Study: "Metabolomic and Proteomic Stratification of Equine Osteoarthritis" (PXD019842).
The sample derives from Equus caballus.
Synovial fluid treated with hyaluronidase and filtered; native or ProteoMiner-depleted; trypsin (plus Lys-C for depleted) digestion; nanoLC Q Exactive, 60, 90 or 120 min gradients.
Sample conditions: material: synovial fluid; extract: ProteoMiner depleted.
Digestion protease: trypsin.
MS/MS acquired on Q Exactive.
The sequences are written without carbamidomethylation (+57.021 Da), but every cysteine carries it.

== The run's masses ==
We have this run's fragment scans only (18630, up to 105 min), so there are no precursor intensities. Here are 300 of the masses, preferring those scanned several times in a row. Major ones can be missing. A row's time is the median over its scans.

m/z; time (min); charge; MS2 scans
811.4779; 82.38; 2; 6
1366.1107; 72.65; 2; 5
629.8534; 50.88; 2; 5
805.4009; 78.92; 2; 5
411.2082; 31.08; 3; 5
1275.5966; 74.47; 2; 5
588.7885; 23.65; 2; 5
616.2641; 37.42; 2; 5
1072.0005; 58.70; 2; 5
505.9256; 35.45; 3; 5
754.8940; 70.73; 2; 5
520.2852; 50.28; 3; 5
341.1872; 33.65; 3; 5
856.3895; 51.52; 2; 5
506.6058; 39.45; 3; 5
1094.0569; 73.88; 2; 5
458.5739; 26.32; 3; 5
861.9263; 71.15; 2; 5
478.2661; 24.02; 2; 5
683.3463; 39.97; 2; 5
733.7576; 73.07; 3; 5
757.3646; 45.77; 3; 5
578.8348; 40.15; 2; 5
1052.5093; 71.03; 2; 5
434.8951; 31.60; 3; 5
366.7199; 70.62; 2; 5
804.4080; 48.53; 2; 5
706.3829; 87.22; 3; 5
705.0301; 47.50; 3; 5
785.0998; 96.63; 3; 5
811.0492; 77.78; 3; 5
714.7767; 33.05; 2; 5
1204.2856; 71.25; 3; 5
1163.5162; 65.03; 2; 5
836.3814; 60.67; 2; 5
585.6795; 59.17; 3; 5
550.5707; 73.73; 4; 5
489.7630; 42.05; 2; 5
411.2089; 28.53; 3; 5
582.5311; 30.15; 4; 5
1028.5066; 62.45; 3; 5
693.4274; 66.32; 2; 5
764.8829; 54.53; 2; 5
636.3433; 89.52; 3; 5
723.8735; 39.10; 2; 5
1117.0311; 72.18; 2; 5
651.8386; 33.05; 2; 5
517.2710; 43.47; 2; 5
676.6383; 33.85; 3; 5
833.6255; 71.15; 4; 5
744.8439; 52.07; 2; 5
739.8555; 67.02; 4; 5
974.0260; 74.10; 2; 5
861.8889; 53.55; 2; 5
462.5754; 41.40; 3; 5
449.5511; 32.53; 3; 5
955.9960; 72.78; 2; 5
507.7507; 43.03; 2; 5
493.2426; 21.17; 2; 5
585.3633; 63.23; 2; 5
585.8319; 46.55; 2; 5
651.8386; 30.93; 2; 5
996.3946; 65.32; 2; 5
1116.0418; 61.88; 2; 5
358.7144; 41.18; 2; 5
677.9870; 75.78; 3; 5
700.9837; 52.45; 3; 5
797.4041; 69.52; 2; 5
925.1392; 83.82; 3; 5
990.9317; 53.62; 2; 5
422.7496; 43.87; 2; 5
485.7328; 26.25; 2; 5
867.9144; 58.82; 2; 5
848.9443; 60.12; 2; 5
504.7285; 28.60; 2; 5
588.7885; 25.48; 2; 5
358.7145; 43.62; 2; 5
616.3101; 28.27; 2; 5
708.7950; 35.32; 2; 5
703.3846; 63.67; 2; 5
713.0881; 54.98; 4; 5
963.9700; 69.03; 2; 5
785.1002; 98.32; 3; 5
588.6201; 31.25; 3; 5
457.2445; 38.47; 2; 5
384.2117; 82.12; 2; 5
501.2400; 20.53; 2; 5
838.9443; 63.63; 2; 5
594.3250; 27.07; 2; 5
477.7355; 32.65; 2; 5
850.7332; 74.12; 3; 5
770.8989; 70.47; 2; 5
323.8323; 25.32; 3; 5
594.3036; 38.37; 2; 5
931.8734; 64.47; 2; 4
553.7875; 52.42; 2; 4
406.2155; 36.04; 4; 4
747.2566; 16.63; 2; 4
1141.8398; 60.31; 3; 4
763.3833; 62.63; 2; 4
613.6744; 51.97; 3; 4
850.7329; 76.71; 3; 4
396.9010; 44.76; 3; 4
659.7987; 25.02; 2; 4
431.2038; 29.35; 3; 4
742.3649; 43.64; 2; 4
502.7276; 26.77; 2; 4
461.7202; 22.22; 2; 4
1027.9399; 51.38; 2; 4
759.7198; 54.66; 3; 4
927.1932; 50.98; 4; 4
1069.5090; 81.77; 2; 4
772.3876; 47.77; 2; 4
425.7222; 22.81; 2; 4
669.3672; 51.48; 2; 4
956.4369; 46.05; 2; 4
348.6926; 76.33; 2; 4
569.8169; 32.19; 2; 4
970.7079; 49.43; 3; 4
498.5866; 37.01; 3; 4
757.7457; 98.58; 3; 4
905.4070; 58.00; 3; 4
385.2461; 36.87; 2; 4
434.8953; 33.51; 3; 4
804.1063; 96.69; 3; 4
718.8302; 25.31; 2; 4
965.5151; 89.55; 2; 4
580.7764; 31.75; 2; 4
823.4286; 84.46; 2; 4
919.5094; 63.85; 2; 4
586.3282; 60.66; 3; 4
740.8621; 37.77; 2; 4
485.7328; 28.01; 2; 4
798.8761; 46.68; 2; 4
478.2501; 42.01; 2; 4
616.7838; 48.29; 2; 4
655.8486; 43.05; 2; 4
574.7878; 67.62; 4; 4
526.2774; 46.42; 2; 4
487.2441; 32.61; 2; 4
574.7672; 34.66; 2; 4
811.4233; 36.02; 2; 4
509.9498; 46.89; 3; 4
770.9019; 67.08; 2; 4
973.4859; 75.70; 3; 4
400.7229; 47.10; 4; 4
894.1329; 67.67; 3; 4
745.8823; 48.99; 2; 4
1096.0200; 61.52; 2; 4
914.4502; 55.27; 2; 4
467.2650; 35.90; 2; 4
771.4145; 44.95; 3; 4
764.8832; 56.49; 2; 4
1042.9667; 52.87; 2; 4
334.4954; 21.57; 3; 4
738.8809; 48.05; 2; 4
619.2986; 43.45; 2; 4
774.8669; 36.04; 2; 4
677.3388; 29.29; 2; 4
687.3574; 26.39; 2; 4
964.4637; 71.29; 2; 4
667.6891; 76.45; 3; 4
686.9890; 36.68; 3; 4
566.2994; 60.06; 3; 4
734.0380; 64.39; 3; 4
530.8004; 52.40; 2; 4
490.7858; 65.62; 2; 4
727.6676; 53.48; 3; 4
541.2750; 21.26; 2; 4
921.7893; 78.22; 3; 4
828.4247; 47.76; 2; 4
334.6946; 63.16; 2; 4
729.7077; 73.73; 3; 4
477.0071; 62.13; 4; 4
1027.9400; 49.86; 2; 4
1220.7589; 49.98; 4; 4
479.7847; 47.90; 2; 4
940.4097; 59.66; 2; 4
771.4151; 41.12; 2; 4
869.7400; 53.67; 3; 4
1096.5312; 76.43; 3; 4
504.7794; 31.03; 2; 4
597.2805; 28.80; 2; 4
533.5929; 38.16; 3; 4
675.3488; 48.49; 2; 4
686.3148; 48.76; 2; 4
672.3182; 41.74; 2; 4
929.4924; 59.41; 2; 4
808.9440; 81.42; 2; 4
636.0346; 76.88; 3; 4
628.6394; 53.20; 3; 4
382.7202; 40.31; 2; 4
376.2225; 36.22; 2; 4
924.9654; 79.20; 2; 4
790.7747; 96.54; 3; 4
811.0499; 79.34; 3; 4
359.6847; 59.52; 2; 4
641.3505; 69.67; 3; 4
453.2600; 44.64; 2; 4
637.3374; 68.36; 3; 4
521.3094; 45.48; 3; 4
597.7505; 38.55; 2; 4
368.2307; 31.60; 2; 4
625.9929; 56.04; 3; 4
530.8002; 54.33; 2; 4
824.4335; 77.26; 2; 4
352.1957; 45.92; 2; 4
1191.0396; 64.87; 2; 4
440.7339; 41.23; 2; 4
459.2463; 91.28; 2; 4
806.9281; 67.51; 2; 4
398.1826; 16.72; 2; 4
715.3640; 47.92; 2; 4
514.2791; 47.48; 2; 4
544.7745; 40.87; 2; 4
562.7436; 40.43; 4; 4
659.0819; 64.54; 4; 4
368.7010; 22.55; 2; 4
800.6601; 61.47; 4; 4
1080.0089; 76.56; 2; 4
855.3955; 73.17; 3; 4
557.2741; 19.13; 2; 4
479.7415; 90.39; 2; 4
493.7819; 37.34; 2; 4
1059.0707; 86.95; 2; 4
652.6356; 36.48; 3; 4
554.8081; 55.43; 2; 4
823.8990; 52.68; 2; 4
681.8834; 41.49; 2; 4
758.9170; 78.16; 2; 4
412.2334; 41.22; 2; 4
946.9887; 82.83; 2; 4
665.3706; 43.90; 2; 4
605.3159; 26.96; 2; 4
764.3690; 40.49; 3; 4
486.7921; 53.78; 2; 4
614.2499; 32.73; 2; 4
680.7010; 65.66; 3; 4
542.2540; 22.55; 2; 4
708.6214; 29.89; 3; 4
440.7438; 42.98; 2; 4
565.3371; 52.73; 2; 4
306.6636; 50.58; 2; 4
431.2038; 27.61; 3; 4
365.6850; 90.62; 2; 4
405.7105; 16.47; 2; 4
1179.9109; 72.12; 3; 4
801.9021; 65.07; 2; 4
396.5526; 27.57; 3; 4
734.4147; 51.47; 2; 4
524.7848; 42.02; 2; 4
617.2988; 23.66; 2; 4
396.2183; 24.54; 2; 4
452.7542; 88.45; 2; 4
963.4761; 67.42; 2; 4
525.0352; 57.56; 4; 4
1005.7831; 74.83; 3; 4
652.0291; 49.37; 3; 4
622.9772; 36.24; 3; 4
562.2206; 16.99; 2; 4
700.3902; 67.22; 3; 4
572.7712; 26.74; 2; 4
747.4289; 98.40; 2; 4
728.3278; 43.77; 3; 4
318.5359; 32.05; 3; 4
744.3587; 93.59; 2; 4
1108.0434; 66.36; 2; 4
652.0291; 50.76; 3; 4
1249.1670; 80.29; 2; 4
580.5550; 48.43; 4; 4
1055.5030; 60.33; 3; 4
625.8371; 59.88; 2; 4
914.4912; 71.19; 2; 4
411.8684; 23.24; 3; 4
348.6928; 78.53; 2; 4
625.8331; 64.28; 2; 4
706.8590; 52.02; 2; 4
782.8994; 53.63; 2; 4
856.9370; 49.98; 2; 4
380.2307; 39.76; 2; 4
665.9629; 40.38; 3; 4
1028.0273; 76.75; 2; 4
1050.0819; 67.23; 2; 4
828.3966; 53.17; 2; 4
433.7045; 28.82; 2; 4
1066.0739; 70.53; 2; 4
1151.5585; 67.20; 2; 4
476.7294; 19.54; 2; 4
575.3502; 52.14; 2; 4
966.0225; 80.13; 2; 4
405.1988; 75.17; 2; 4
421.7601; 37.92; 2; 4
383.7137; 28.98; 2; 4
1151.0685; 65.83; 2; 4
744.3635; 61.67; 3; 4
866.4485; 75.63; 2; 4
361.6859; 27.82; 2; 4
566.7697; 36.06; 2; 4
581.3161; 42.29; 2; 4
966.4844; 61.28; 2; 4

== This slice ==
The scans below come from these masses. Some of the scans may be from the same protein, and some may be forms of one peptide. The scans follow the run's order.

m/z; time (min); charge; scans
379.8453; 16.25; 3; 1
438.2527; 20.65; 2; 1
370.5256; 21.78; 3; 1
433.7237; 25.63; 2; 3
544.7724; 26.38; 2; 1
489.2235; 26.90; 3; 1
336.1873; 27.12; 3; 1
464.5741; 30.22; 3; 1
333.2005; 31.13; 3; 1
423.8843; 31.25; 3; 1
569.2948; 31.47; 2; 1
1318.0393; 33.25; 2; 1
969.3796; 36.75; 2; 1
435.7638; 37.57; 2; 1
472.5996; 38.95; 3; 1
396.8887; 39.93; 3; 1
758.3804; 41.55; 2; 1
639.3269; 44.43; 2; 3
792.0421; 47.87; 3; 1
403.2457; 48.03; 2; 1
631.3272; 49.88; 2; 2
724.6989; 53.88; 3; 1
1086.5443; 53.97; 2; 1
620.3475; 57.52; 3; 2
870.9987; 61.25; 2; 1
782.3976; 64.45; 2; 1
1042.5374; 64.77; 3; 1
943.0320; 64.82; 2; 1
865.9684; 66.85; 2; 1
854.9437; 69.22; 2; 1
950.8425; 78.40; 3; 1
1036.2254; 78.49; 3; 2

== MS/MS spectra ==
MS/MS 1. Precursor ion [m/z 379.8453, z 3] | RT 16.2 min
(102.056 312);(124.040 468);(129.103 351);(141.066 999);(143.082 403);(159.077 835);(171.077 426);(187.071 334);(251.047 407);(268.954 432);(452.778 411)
Explained peaks:
mz,ion
171.077,b2-H2O
Putative peptide: TSQQNVYNPS (45%)
From: AP2-associated protein kinase 1 (AAK1, F7B0G7), if the peptide is right

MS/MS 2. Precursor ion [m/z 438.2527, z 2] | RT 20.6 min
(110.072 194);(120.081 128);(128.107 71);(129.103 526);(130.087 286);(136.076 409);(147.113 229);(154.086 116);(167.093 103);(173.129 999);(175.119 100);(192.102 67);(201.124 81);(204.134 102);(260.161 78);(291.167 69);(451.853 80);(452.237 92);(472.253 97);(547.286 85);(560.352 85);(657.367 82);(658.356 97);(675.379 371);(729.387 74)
Explained peaks:
mz,ion
147.113,y1
204.134,y2
291.167,y3
560.352,y5
675.379,y6
201.124,b2
472.253,b4
729.387,b7
129.103,y1-H2O
130.087,y1-NH3
657.367,y6-H2O
658.356,y6-NH3
173.129,a2
Putative peptide: SIDRLSGK (99%)
From: Ig-like domain-containing protein (A0A9L0SDG9)

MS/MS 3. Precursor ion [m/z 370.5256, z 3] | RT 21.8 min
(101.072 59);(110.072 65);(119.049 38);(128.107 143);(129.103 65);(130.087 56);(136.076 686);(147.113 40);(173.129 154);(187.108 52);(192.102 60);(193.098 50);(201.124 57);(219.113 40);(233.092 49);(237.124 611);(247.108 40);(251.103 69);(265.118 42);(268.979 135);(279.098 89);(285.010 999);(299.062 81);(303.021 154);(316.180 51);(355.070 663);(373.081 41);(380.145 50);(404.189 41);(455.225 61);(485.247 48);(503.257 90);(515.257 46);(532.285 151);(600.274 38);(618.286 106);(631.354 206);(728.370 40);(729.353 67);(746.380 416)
Explained peaks:
mz,ion
147.113,y1
532.285,y4
631.354,y5
316.180,y5++
746.380,y6
455.225,y7++
201.124,b2
129.103,y1-H2O
130.087,y1-NH3
515.257,y4-NH3
728.370,y6-H2O
729.353,y6-NH3
173.129,a2
380.145,internal TYD
485.247,internal DVNR
136.076,Imm-Y
Putative peptide: VTYDVNRDK (99%)
From: Inter-alpha-trypsin inhibitor heavy chain H1 (ITIH1, A0A9L0S1S1)

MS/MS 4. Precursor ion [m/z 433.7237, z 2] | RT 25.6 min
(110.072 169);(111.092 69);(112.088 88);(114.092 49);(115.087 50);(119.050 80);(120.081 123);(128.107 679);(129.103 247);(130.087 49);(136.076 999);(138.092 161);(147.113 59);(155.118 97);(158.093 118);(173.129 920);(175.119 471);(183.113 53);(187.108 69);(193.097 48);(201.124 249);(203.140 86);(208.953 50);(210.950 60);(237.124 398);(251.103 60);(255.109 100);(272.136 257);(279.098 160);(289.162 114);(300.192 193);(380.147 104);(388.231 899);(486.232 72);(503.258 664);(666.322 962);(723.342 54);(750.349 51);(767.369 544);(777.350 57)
Against scan 3, the neutral mass is about 243.12 Da lighter. Shared peaks include scan 3's b2. Moved by the same mass: that scan's y4 to 289.162 (y2 here), y5 to 388.231 (y3 here), y6 to 503.258 (y4 here).
Explained peaks:
mz,ion
175.119,y1
289.162,y2
388.231,y3
503.258,y4
666.322,y5
767.369,y6
201.124,b2
158.093,y1-NH3
272.136,y2-NH3
486.232,y4-NH3
750.349,y6-NH3
183.113,b2-H2O
173.129,a2
251.103,internal YD-CO
279.098,internal YD
380.147,internal TYD
112.088,Imm-R-NH3
136.076,Imm-Y
Putative peptide: VTYDVNR (99%)
From: Inter-alpha-trypsin inhibitor heavy chain H1 (ITIH1, A0A9L0S1S1)

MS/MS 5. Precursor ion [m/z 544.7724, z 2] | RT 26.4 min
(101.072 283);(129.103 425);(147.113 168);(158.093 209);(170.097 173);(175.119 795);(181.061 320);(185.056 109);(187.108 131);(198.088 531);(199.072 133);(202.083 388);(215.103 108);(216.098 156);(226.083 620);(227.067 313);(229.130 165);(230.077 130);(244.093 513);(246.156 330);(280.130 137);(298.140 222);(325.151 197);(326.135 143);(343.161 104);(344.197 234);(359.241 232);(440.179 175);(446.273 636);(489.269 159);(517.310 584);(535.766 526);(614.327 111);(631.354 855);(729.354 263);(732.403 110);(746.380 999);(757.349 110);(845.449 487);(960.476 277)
Explained peaks:
mz,ion
175.119,y1
246.156,y2
359.241,y3
446.273,y4
517.310,y5
631.354,y6
746.380,y7
845.449,y8
960.476,y9
244.093,b2
343.161,b3
158.093,y1-NH3
229.130,y2-NH3
614.327,y6-NH3
729.354,y7-NH3
226.083,b2-H2O
227.067,b2-NH3
325.151,b3-H2O
326.135,b3-NH3
440.179,b4-H2O
101.072,a1
216.098,a2
535.766,parent-H2O++
187.108,internal DV-CO
202.083,internal DN-CO
215.103,internal DV
230.077,internal DN
Putative peptide: QDVDNASLAR (99%)
From: Vimentin (VIM, A0A3Q2HXD5)

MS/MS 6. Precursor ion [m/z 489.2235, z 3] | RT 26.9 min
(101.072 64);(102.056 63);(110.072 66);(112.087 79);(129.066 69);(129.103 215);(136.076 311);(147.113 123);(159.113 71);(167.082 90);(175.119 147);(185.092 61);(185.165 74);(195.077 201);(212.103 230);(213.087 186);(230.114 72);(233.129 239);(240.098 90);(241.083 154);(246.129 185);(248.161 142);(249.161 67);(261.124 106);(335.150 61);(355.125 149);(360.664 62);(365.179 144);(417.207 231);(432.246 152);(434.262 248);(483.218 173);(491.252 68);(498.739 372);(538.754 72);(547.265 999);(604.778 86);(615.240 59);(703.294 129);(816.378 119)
Explained peaks:
mz,ion
175.119,y1
335.150,y2
491.252,y3
246.129,y3++
360.664,y5++
417.207,y6++
498.739,y7++
547.265,y8++
365.179,y8+++
604.778,y9++
703.294,y5-NH3
816.378,y6-NH3
538.754,y8-NH3++
240.098,b2-H2O
241.083,b2-NH3
355.125,b3-H2O
615.240,b5-H2O
101.072,a1
230.114,a2
483.218,parent-H2O+++
185.092,internal DP-CO
213.087,internal DP
233.129,internal PY-CO
261.124,internal PY
102.056,Imm-E
112.087,Imm-R-NH3
136.076,Imm-Y
Putative peptide: QEDPYLNDRCR (99%)
From: Fibulin-1 (FBLN1, A0A3Q2GXX5)

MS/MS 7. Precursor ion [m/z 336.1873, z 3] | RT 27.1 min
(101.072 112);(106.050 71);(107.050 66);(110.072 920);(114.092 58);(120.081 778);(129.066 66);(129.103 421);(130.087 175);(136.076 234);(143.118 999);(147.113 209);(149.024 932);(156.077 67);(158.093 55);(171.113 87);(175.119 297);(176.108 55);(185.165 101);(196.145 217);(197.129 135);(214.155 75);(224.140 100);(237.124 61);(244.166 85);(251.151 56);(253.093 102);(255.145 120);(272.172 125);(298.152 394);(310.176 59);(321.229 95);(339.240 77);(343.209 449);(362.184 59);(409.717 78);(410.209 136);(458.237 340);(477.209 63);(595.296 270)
Explained peaks:
mz,ion
175.119,y1
272.172,y2
343.209,y3
458.237,y4
595.296,y5
298.152,y5++
171.113,b2
158.093,y1-NH3
255.145,y2-NH3
409.717,y7-H2O++
410.209,y7-NH3++
143.118,a2
251.151,internal LH
253.093,internal HD
101.072,Imm-Q
110.072,Imm-H
Putative peptide: GLQLHDAPR (99%)
From: C4a anaphylatoxin (LOC100059239, A0A9L0R7H5)

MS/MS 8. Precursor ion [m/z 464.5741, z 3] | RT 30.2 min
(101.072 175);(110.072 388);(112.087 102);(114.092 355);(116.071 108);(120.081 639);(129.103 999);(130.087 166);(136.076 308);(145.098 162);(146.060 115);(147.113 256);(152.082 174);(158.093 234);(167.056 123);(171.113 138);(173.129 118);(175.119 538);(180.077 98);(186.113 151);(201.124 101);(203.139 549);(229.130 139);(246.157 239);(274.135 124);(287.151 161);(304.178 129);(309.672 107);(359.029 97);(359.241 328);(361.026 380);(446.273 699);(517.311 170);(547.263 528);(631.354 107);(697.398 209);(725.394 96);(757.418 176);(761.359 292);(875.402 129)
Relative to scan 5, the neutral mass is about 303.17 Da heavier. The peaks in common include that scan's y1, y2, y3, y4, y5 and y6. Moved by the same mass: that scan's b2 to 547.263 (b4 here).
Explained peaks:
mz,ion
175.119,y1
246.157,y2
359.241,y3
446.273,y4
517.311,y5
631.354,y6
304.178,b2
547.263,b4
274.135,b4++
761.359,b6
875.402,b7
158.093,y1-NH3
229.130,y2-NH3
287.151,b2-NH3
173.129,internal SL-CO
201.124,internal SL
101.072,Imm-Q
112.087,Imm-R-NH3
120.081,Imm-F
Putative peptide: FRQDVDNASLAR (99%)
From: Vimentin (VIM, A0A3Q2HXD5)

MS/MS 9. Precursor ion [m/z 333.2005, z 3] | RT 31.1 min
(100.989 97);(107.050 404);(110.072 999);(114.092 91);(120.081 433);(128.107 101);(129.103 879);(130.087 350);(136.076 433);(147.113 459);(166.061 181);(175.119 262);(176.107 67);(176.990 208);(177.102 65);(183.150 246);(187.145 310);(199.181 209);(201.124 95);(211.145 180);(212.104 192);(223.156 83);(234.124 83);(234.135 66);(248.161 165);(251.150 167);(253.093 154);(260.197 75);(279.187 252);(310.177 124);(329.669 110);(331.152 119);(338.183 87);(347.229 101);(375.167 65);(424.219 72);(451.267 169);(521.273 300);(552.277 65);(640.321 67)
Explained peaks:
mz,ion
147.113,y1
310.177,y2
424.219,y3
521.273,y4
329.669,y5++
129.103,y1-H2O
130.087,y1-NH3
199.181,a2
375.167,internal PNY
110.072,Imm-H
136.076,Imm-Y
Putative peptide: IIIHPNYK (99%)
From: Kallikrein B1 (KLKB1, A0A9L0S4R5)

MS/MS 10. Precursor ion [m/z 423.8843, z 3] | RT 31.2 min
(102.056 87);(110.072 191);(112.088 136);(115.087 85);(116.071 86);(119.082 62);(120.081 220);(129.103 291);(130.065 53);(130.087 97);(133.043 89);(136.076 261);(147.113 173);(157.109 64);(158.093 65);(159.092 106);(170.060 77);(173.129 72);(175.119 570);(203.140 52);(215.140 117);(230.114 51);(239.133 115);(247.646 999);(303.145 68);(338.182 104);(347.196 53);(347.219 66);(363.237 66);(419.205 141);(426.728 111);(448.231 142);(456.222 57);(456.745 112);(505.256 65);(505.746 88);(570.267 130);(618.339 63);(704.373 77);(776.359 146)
Explained peaks:
mz,ion
175.119,y1
247.646,y3++
456.745,y6++
776.359,b6
157.109,y1-H2O
158.093,y1-NH3
239.133,y3-NH3++
448.231,y6-NH3++
505.256,y7-H2O++
505.746,y7-NH3++
570.267,y8-NH3++
215.140,a2
419.205,internal DFR
102.056,Imm-E
112.088,Imm-R-NH3
120.081,Imm-F
136.076,Imm-Y
Putative peptide: LEDFRDYRR (90%)
From: F-actin cross-linking protein (ACTN4, A0A3Q2I5S8)

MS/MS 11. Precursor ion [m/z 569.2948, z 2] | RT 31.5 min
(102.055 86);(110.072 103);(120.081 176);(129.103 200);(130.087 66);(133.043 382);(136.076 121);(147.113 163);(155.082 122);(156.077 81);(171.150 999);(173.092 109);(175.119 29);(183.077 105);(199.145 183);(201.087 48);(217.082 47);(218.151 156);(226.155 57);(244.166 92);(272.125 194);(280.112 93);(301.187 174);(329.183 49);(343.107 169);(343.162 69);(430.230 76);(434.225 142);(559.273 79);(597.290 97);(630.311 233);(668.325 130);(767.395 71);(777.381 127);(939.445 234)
Explained peaks:
mz,ion
147.113,y1
218.151,y2
434.225,y4
597.290,y5
668.325,y6
767.395,y7
939.445,y9
199.145,b2
129.103,y1-H2O
130.087,y1-NH3
329.183,y3-H2O
171.150,a2
173.092,internal EA-CO
183.077,internal EA-H2O
201.087,internal EA
217.082,internal SE
272.125,internal VGD
343.162,internal GDVA
102.055,Imm-E
136.076,Imm-Y
Putative peptide: VVGDVAYSEAK (99%)
From: C-1-tetrahydrofolate synthase, cytoplasmic (MTHFD1, A0A9L0SVF2)

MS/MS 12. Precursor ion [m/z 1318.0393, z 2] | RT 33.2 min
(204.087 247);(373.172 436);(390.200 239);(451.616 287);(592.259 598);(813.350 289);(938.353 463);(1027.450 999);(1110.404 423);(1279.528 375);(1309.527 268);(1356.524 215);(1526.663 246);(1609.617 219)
Explained peaks:
mz,ion
390.200,y3
592.259,y5
938.353,y8
1110.404,y10
813.350,b7
1027.450,b9
1279.528,b11
373.172,y3-NH3
1309.527,parent-NH3++
Putative peptide: SNPDQRDVDHDFVGDACDSDQDK (90%)
From: Cartilage oligomeric matrix protein (COMP, F6U3D3)

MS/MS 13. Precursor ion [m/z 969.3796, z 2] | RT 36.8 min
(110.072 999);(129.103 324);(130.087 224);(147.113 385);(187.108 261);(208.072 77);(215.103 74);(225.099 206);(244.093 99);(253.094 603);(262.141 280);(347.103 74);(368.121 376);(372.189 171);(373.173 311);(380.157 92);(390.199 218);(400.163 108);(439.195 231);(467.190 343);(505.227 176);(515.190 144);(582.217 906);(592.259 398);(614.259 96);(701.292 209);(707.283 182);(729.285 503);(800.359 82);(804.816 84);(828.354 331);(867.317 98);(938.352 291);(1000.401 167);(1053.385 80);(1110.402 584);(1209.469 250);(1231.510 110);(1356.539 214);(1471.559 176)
Compared with scan 12, the neutral mass is about 697.32 Da lighter. The peaks in common include scan 12's y3, y5, y8 and y10. Moved by the same mass: scan 12's b11 to 582.217 (b5 here).
Explained peaks:
mz,ion
147.113,y1
262.141,y2
390.199,y3
505.227,y4
592.259,y5
707.283,y6
867.317,y7
938.352,y8
1053.385,y9
1110.402,y10
1209.469,y11
1356.539,y12
1471.559,y13
804.816,y14++
215.103,b2
467.190,b4
582.217,b5
729.285,b6
828.354,b7
1000.401,b9
129.103,y1-H2O
130.087,y1-NH3
372.189,y3-H2O
373.173,y3-NH3
187.108,a2
439.195,a4
701.292,a6
800.359,a7
225.099,internal DH-CO
244.093,internal DQ
253.094,internal DH
347.103,internal DAC
368.121,internal DHD
400.163,internal HDF
515.190,internal DHDF
110.072,Imm-H
Putative peptide: DVDHDFVGDACDSDQDK (99%)
From: Cartilage oligomeric matrix protein (COMP, F6U3D3)

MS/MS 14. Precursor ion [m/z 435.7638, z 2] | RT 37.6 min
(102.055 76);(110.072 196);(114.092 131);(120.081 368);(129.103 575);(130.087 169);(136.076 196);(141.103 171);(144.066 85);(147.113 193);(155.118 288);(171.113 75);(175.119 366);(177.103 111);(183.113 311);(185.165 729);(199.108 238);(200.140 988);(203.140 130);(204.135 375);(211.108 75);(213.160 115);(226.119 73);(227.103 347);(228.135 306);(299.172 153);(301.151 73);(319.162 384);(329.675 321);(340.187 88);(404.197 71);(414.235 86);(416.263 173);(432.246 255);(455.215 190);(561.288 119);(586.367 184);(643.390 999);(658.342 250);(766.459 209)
Explained peaks:
mz,ion
175.119,y1
416.263,y4
586.367,y6
643.390,y7
228.135,b2
211.108,b2-NH3
200.140,a2
299.172,internal GGLA
Putative peptide: NLGGLAVAR (98%)
From: Transgelin (TAGLN2, F6QXN5)

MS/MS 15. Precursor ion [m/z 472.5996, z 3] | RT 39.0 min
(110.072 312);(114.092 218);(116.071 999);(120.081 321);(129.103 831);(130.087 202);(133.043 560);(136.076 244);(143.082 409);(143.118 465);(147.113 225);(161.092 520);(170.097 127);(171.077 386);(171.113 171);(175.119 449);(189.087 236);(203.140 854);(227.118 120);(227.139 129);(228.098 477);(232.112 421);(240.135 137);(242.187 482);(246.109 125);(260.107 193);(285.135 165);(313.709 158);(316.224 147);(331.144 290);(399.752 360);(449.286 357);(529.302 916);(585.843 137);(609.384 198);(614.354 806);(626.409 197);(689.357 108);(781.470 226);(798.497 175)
Explained peaks:
mz,ion
175.119,y1
626.409,y5
313.709,y5++
798.497,y7
399.752,y7++
449.286,y8++
529.302,y9++
585.843,y10++
614.354,y11++
189.087,b2
246.109,b3
609.384,y5-NH3
781.470,y7-NH3
171.077,b2-H2O
228.098,b3-H2O
161.092,a2
143.118,internal GL-CO
171.113,internal GL
232.112,internal CV-CO
260.107,internal CV
331.144,internal GLC
133.043,Imm-C(cam)
Putative peptide: STGLCVATPVRVR (99%)
From: C4a anaphylatoxin (LOC100059239, A0A9L0R7H5)

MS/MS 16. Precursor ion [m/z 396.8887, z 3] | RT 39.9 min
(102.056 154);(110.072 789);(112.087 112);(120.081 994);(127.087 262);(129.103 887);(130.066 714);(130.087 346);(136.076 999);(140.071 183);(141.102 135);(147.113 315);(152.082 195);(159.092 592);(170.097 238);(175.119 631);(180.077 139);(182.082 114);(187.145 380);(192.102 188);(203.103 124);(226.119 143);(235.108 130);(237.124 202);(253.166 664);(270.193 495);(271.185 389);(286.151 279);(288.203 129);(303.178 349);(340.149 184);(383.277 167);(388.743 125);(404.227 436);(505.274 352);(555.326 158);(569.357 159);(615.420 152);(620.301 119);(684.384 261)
Explained peaks:
mz,ion
175.119,y1
303.178,y2
404.227,y3
505.274,y4
620.301,y5
270.193,b2
383.277,b3
569.357,b4
684.384,b5
286.151,y2-NH3
253.166,b2-NH3
127.087,b2-NH3++
112.087,Imm-R-NH3
159.092,Imm-W
Putative peptide: LRIWDTTQR (99%)
From: WD repeat-containing protein 1 (WDR1, F6Z8W0)

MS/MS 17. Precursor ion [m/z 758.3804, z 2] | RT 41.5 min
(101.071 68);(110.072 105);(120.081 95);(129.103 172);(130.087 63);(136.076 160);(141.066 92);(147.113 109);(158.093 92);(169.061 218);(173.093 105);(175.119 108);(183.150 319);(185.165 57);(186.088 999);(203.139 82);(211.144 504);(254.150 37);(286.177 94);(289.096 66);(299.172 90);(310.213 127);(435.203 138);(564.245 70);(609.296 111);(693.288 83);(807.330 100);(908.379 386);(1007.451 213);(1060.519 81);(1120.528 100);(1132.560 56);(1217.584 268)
Explained peaks:
mz,ion
147.113,y1
435.203,y3
564.245,y4
693.288,y5
807.330,y6
908.379,y7
1007.451,y8
1120.528,y9
1217.584,y10
609.296,y10++
186.088,b2
299.172,b3
129.103,y1-H2O
130.087,y1-NH3
169.061,b2-NH3
158.093,a2
183.150,internal LP-CO
211.144,internal LP
289.096,internal CQ
310.213,internal PLV
101.071,Imm-Q
Putative peptide: ANLPLVTNEECQK (99%)
From: Kallikrein B1 (KLKB1, A0A9L0S4R5)

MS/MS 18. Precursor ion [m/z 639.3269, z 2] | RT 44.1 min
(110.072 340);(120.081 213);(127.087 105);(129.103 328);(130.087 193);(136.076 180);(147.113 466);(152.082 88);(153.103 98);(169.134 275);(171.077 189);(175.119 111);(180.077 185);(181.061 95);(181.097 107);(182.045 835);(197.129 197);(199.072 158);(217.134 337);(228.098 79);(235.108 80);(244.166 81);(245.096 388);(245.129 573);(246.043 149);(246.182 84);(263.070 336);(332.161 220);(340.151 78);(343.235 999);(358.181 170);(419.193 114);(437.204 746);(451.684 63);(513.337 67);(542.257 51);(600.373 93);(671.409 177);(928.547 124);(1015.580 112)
Explained peaks:
mz,ion
147.113,y1
246.182,y2
343.235,y3
513.337,y5
600.373,y6
671.409,y7
928.547,y10
1015.580,y11
263.070,b2
129.103,y1-H2O
130.087,y1-NH3
199.072,b2-CH4SO
Putative peptide: DM(ox)SGSLASGIPVK (99%)
From: C4a anaphylatoxin (LOC100059239, A0A9L0R7H5)

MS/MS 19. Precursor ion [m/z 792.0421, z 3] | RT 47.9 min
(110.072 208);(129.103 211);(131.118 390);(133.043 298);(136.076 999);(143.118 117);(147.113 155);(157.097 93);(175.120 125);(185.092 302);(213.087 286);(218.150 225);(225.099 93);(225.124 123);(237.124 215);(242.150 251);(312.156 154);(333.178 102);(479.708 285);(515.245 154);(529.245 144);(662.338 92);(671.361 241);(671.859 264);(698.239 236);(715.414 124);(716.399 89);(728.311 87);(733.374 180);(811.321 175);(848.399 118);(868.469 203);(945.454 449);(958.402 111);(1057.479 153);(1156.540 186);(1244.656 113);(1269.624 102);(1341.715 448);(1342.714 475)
Explained peaks:
mz,ion
147.113,y1
218.150,y2
333.178,y3
662.338,y6
733.374,y7
848.399,y8
945.454,y9
213.087,b2
312.156,b3
958.402,b8
479.708,b8++
1057.479,b9
529.245,b9++
1156.540,b10
1269.624,b11
129.103,y1-H2O
185.092,a2
133.043,Imm-C(cam)
Putative peptide: DPVQCSRDVVICPDASLEDAK (99%)
From: protein deglycase (PARK7, F6WPB4)

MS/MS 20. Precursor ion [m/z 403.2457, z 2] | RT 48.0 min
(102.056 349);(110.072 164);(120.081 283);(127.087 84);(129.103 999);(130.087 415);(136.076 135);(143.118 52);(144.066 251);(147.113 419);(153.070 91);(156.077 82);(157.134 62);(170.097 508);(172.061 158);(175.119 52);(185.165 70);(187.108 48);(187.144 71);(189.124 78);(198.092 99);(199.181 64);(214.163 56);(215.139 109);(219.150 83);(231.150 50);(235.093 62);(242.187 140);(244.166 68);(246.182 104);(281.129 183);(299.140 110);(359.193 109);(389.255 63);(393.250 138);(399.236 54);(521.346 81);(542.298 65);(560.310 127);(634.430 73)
Explained peaks:
mz,ion
147.113,y1
246.182,y2
393.250,y3
560.310,b5
129.103,y1-H2O
130.087,y1-NH3
542.298,b5-H2O
157.134,a2
120.081,Imm-F
Putative peptide: IADIFVK (25%); VAEIFVK (20%)
The fragments do not clearly separate these candidates.
From: FYVE, RhoGEF and PH domain containing 6 (FGD6, F6T955), if the peptide is right

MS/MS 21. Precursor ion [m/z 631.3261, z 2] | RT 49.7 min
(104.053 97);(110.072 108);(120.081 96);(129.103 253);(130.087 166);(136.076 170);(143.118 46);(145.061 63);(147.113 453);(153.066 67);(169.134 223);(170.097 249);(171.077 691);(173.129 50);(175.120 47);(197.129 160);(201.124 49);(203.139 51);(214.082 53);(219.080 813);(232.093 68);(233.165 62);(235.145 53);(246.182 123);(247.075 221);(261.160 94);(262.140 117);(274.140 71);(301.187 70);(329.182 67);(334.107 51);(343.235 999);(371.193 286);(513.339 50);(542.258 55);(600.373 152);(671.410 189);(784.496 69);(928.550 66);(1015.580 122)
Relative to scan 18, the neutral mass is about 16.00 Da lighter. Shared peaks include that scan's y1, y2, y3, y5, y6, y7, y10 and y11. Moved by the same mass: scan 18's b2 to 247.075.
Explained peaks:
mz,ion
147.113,y1
246.182,y2
343.235,y3
513.339,y5
600.373,y6
671.410,y7
784.496,y8
928.550,y10
1015.580,y11
247.075,b2
334.107,b3
129.103,y1-H2O
130.087,y1-NH3
219.080,a2
145.061,internal SG
169.134,internal PV-CO
173.129,internal SL-CO
197.129,internal PV
201.124,internal SL
214.082,internal SGS-H2O
232.093,internal SGS
329.182,internal GSLA
104.053,Imm-M
Putative peptide: DMSGSLASGIPVK (99%)
From: C4a anaphylatoxin (LOC100059239, A0A9L0R7H5)

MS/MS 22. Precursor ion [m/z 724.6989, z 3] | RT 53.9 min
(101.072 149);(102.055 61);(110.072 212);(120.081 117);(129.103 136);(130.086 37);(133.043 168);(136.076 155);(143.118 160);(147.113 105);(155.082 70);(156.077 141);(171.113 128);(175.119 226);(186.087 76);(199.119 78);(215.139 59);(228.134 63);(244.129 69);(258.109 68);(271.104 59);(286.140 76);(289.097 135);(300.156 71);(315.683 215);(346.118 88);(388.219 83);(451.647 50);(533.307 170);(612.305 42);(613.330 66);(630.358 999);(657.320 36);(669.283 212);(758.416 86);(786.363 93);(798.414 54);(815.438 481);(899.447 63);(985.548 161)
Explained peaks:
mz,ion
175.119,y1
533.307,y5
630.358,y6
315.683,y6++
758.416,y7
815.438,y8
985.548,y10
171.113,b2
286.140,b3
657.320,b7
786.363,b8
899.447,b9
613.330,y6-NH3
798.414,y8-NH3
143.118,a2
155.082,internal PG
186.087,internal QG
215.139,internal TL
228.134,internal VQ
244.129,internal SGV
258.109,internal QE
289.097,internal CQ
346.118,internal CQG
101.072,Imm-Q
102.055,Imm-E
133.043,Imm-C(cam)
Putative peptide: LGDSGVQELCQGLGQPGSTLR (99%)
From: Ribonuclease inhibitor (RNH1, A0A3Q2GW51)

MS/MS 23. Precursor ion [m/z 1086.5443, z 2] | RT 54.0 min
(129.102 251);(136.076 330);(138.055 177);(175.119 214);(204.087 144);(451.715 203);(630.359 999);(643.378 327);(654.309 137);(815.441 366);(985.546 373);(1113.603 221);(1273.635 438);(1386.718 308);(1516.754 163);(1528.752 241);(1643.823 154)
Same neutral mass as scan 22, in a different charge state and at about the same time. Shared peaks include that scan's y1, y6, y8 and y10.
Explained peaks:
mz,ion
175.119,y1
630.359,y6
815.441,y8
985.546,y10
1113.603,y11
1273.635,y12
1386.718,y13
1643.823,y15
Putative peptide: LGDSGVQELCQGLGQPGSTLR (90%)
From: Ribonuclease inhibitor (RNH1, A0A3Q2GW51)

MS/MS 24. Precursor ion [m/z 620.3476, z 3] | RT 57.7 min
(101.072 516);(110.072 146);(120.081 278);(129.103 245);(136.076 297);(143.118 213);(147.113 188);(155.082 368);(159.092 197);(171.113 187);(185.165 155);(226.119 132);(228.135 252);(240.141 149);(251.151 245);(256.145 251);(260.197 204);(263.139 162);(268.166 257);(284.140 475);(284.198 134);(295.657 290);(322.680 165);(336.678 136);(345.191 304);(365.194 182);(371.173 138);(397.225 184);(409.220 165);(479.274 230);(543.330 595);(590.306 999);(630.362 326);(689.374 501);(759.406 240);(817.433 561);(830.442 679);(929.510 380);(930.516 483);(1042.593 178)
Explained peaks:
mz,ion
147.113,y1
260.197,y2
543.330,y4
630.362,y5
759.406,y6
830.442,y7
929.510,y8
1042.593,y9
251.151,b2
365.194,b4
590.306,b6
295.657,b6++
689.374,b7
345.191,b7++
817.433,b8
409.220,b8++
930.516,b9
129.103,y1-H2O
336.678,b7-NH3++
143.118,internal VA-CO
155.082,internal GP
171.113,internal VA
226.119,internal PQ
228.135,internal QV
256.145,internal PW-CO
284.140,internal PW
284.198,internal LVA
371.173,internal SPW
397.225,internal PWL
101.072,Imm-Q
110.072,Imm-H
159.092,Imm-W
Putative peptide: LHGGPQVQLVAESPWLK (99%)
From: C4a anaphylatoxin (LOC100059239, A0A9L0R7H5)

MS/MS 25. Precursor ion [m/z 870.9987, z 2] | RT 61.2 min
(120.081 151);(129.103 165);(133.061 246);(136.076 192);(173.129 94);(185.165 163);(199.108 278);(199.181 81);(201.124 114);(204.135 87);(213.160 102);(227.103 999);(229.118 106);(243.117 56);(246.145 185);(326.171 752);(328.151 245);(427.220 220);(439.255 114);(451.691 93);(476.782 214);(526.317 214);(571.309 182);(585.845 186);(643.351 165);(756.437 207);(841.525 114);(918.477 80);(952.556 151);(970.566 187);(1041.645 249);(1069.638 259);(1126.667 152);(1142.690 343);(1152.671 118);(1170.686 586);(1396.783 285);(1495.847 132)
Explained peaks:
mz,ion
133.061,y1
246.145,y2
571.309,y5
643.351,b6
756.437,b7
970.566,b9
1069.638,b10
1170.686,b11
585.845,b11++
1396.783,b13
1495.847,b14
229.118,y2-NH3
952.556,b9-H2O
476.782,b9-H2O++
526.317,b10-H2O++
1152.671,b11-H2O
1041.645,a10
1142.690,a11
173.129,internal TV-CO
185.165,internal VI-CO
199.108,internal TP
201.124,internal TV
213.160,internal VI
227.103,internal PE
326.171,internal PEV
328.151,internal TPE
427.220,internal VTPE
439.255,internal PEVI
Putative peptide: RGSQTLILTVTPEVIN (99%)
From: HtrA serine peptidase 4 (HTRA4, F6QQ32)

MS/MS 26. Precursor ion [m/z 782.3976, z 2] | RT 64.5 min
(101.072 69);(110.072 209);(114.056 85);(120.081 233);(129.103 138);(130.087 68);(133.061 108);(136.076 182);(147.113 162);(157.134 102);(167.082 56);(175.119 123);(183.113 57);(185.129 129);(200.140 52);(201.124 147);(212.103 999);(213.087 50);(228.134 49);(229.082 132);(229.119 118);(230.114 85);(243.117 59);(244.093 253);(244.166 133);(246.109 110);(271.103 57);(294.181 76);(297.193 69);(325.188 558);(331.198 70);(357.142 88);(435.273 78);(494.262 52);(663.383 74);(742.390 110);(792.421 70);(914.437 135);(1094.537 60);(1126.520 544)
Explained peaks:
mz,ion
175.119,y1
742.390,y6
914.437,y8
1126.520,y10
212.103,b2
325.188,b3
297.193,a3
200.140,internal NI-CO
213.087,internal PD
228.134,internal NI
120.081,Imm-F
Putative peptide: PNIIPDGDFSSFVR (90%)
From: C4a anaphylatoxin (LOC100059239, A0A9L0R7H5)

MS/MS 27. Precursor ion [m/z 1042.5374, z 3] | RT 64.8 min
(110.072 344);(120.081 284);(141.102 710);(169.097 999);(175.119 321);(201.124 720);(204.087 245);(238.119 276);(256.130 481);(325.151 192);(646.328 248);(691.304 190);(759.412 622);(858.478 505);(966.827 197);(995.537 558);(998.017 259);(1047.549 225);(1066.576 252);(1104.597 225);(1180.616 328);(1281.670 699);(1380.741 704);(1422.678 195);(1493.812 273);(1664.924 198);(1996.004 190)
Explained peaks:
mz,ion
175.119,y1
646.328,y5
759.412,y6
858.478,y7
995.537,y8
1066.576,y9
1180.616,y10
1281.670,y11
1380.741,y12
1493.812,y13
998.017,y18++
1047.549,y19++
201.124,a2
141.102,internal PA-CO
169.097,internal PA
238.119,internal PAS-H2O
256.130,internal PAS
110.072,Imm-H
120.081,Imm-F
Putative peptide: DIPASSGSGFIVSEDGLIVTNAHVLTNQQR (90%)
From: HtrA serine peptidase 4 (HTRA4, F6QQ32)

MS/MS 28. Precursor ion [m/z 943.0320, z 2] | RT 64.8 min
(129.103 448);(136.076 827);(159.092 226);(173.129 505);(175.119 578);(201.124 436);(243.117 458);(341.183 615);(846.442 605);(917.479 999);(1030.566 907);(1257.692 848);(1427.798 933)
Explained peaks:
mz,ion
175.119,y1
846.442,y9
917.479,y10
1030.566,y11
1257.692,y13
1427.798,y15
201.124,b2
341.183,b4-H2O
173.129,a2
Putative peptide: SLSAVGLNLIASGGTANALR (90%)
From: Bifunctional purine biosynthesis protein ATIC (ATIC, F7C555)

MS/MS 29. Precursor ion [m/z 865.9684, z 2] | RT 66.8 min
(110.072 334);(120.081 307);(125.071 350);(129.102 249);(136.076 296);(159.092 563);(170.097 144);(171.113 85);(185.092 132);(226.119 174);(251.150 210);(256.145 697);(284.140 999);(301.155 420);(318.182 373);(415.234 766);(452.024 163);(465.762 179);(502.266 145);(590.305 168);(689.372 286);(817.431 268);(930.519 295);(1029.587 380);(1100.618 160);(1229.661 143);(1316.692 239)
Compared with scan 24, this peptide measures about 128.10 Da lighter. Recurring here: scan 24's b2, b6, b7, b8 and b9. Shifted by that mass: that scan's y4 to 415.234 (y3 here), y5 to 502.266 (y4 here).
Explained peaks:
mz,ion
318.182,y2
415.234,y3
502.266,y4
251.150,b2
590.305,b6
689.372,b7
817.431,b8
930.519,b9
465.762,b9++
1029.587,b10
1100.618,b11
1229.661,b12
1316.692,b13
171.113,internal VA
185.092,internal SP
226.119,internal PQ
256.145,internal PW-CO
284.140,internal PW
110.072,Imm-H
159.092,Imm-W
Putative peptide: LHGGPQVQLVAESPWL (99%)
From: C4a anaphylatoxin (LOC100059239, A0A9L0R7H5)

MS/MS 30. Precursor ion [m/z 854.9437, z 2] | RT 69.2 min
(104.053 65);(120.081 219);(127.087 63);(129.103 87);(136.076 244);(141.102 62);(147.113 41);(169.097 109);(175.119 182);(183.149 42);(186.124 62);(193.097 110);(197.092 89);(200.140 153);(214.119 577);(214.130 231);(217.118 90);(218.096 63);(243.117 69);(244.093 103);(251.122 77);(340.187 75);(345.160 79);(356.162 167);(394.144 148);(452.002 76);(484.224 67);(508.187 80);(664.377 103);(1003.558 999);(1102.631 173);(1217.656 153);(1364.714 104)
Explained peaks:
mz,ion
175.119,y1
664.377,y5
1003.558,y8
1102.631,y9
1217.656,y10
1364.714,y11
214.119,b2
345.160,b3
197.092,b2-NH3
186.124,a2
340.187,internal PLE
394.144,internal MFD
508.187,internal NMFD
104.053,Imm-M
120.081,Imm-F
136.076,Imm-Y
Putative peptide: VNMFDVPLEVQYVR (99%)
From: Milk fat globule EGF and factor V/VIII domain containing (MFGE8, F7B0S3)

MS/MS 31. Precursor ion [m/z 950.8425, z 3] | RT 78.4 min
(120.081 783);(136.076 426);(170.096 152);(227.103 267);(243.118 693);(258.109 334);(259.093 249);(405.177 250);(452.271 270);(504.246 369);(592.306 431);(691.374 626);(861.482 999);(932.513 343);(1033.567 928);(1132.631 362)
Explained peaks:
mz,ion
592.306,y5
691.374,y6
861.482,y8
932.513,y9
1033.567,y10
1132.631,y11
258.109,b3
405.177,b4
504.246,b5
120.081,Imm-F
Putative peptide: AGEFVVALGSPFSLQNTVTAGIVSTTQR (90%)
From: HtrA serine peptidase 4 (HTRA4, F6QQ32)

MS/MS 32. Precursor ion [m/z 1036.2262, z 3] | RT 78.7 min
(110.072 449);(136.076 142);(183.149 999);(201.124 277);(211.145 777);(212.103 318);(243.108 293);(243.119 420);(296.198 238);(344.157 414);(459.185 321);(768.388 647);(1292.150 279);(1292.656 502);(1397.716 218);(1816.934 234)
Explained peaks:
mz,ion
243.108,y2
344.157,y3
459.185,y4
768.388,y7
1292.150,y23++
201.124,b2
296.198,b3-H2O
183.149,internal LP-CO
211.145,internal LP
212.103,internal PN
110.072,Imm-H
1292.656,y23++ M+1
Putative peptide: ISLPLPNFSSLNLRETNLESLPLVDTHS (60%)
From: Vimentin (VIM, A0A3Q2HXD5), if the peptide is right

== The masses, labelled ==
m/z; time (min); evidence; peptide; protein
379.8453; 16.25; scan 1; TSQQNVYNPS (only a guess); AAK1, if the peptide is right
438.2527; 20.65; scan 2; SIDRLSGK; Ig-like domain-containing protein (A0A9L0SDG9)
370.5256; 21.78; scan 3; VTYDVNRDK; ITIH1
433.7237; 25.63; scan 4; VTYDVNR; ITIH1
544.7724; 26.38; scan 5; QDVDNASLAR; VIM
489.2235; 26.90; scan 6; QEDPYLNDRCR; FBLN1
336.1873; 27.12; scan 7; GLQLHDAPR; C4a anaphylatoxin (A0A9L0R7H5)
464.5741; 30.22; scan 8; FRQDVDNASLAR; VIM
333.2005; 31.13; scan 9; IIIHPNYK; KLKB1
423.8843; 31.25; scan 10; LEDFRDYRR; ACTN4
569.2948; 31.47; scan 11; VVGDVAYSEAK; MTHFD1
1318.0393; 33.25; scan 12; SNPDQRDVDHDFVGDACDSDQDK; COMP
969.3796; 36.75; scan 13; DVDHDFVGDACDSDQDK; COMP
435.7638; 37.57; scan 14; NLGGLAVAR; TAGLN2
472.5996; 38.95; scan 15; STGLCVATPVRVR; C4a anaphylatoxin (A0A9L0R7H5)
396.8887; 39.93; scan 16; LRIWDTTQR; WDR1
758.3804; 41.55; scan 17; ANLPLVTNEECQK; KLKB1
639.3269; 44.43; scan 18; DM(ox)SGSLASGIPVK; C4a anaphylatoxin (A0A9L0R7H5)
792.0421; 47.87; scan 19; DPVQCSRDVVICPDASLEDAK; PARK7
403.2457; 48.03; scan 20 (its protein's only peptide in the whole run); IADIFVK (only a guess); FGD6, if the peptide is right (rests on one peptide)
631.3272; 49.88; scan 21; DMSGSLASGIPVK; C4a anaphylatoxin (A0A9L0R7H5)
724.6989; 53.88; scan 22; LGDSGVQELCQGLGQPGSTLR; RNH1
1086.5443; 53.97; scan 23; LGDSGVQELCQGLGQPGSTLR; RNH1
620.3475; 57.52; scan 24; LHGGPQVQLVAESPWLK; C4a anaphylatoxin (A0A9L0R7H5)
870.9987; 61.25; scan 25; RGSQTLILTVTPEVIN; HTRA4
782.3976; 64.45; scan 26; PNIIPDGDFSSFVR; C4a anaphylatoxin (A0A9L0R7H5)
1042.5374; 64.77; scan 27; DIPASSGSGFIVSEDGLIVTNAHVLTNQQR; HTRA4
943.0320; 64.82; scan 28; SLSAVGLNLIASGGTANALR; ATIC
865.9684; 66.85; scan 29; LHGGPQVQLVAESPWL; C4a anaphylatoxin (A0A9L0R7H5)
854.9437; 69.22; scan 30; VNMFDVPLEVQYVR; MFGE8
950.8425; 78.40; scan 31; AGEFVVALGSPFSLQNTVTAGIVSTTQR; HTRA4
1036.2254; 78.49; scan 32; ISLPLPNFSSLNLRETNLESLPLVDTHS (uncertain); VIM, if the peptide is right

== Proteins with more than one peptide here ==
- Scans 3 and 4: 2 peptides of Inter-alpha-trypsin inhibitor heavy chain H1 (ITIH1, A0A9L0S1S1). These scans cover residues 257-265 of its 908 residues.
- Scans 5 and 8: 2 peptides of Vimentin (VIM, A0A3Q2HXD5). These scans cover residues 197-208 of its 457 residues. Scan 32 may belong here too.
- Scans 7, 15, 18, 21, 24, 26 and 29: 6 peptides of C4a anaphylatoxin (LOC100059239, A0A9L0R7H5). These scans cover residues 40-48, 102-118, 392-404, 816-828 and 966-979 of its 1744 residues.
- Scans 9 and 17: 2 peptides of Kallikrein B1 (KLKB1, A0A9L0S4R5). These scans cover residues 469-476 and 538-550 of its 637 residues.
- Scans 12 and 13: 2 peptides of Cartilage oligomeric matrix protein (COMP, F6U3D3). These scans cover residues 418-440 of its 761 residues.
- Scans 25, 27 and 31: 3 peptides of HtrA serine peptidase 4 (HTRA4, F6QQ32). These scans cover residues 201-230, 278-305 and 467-482 of its 482 residues.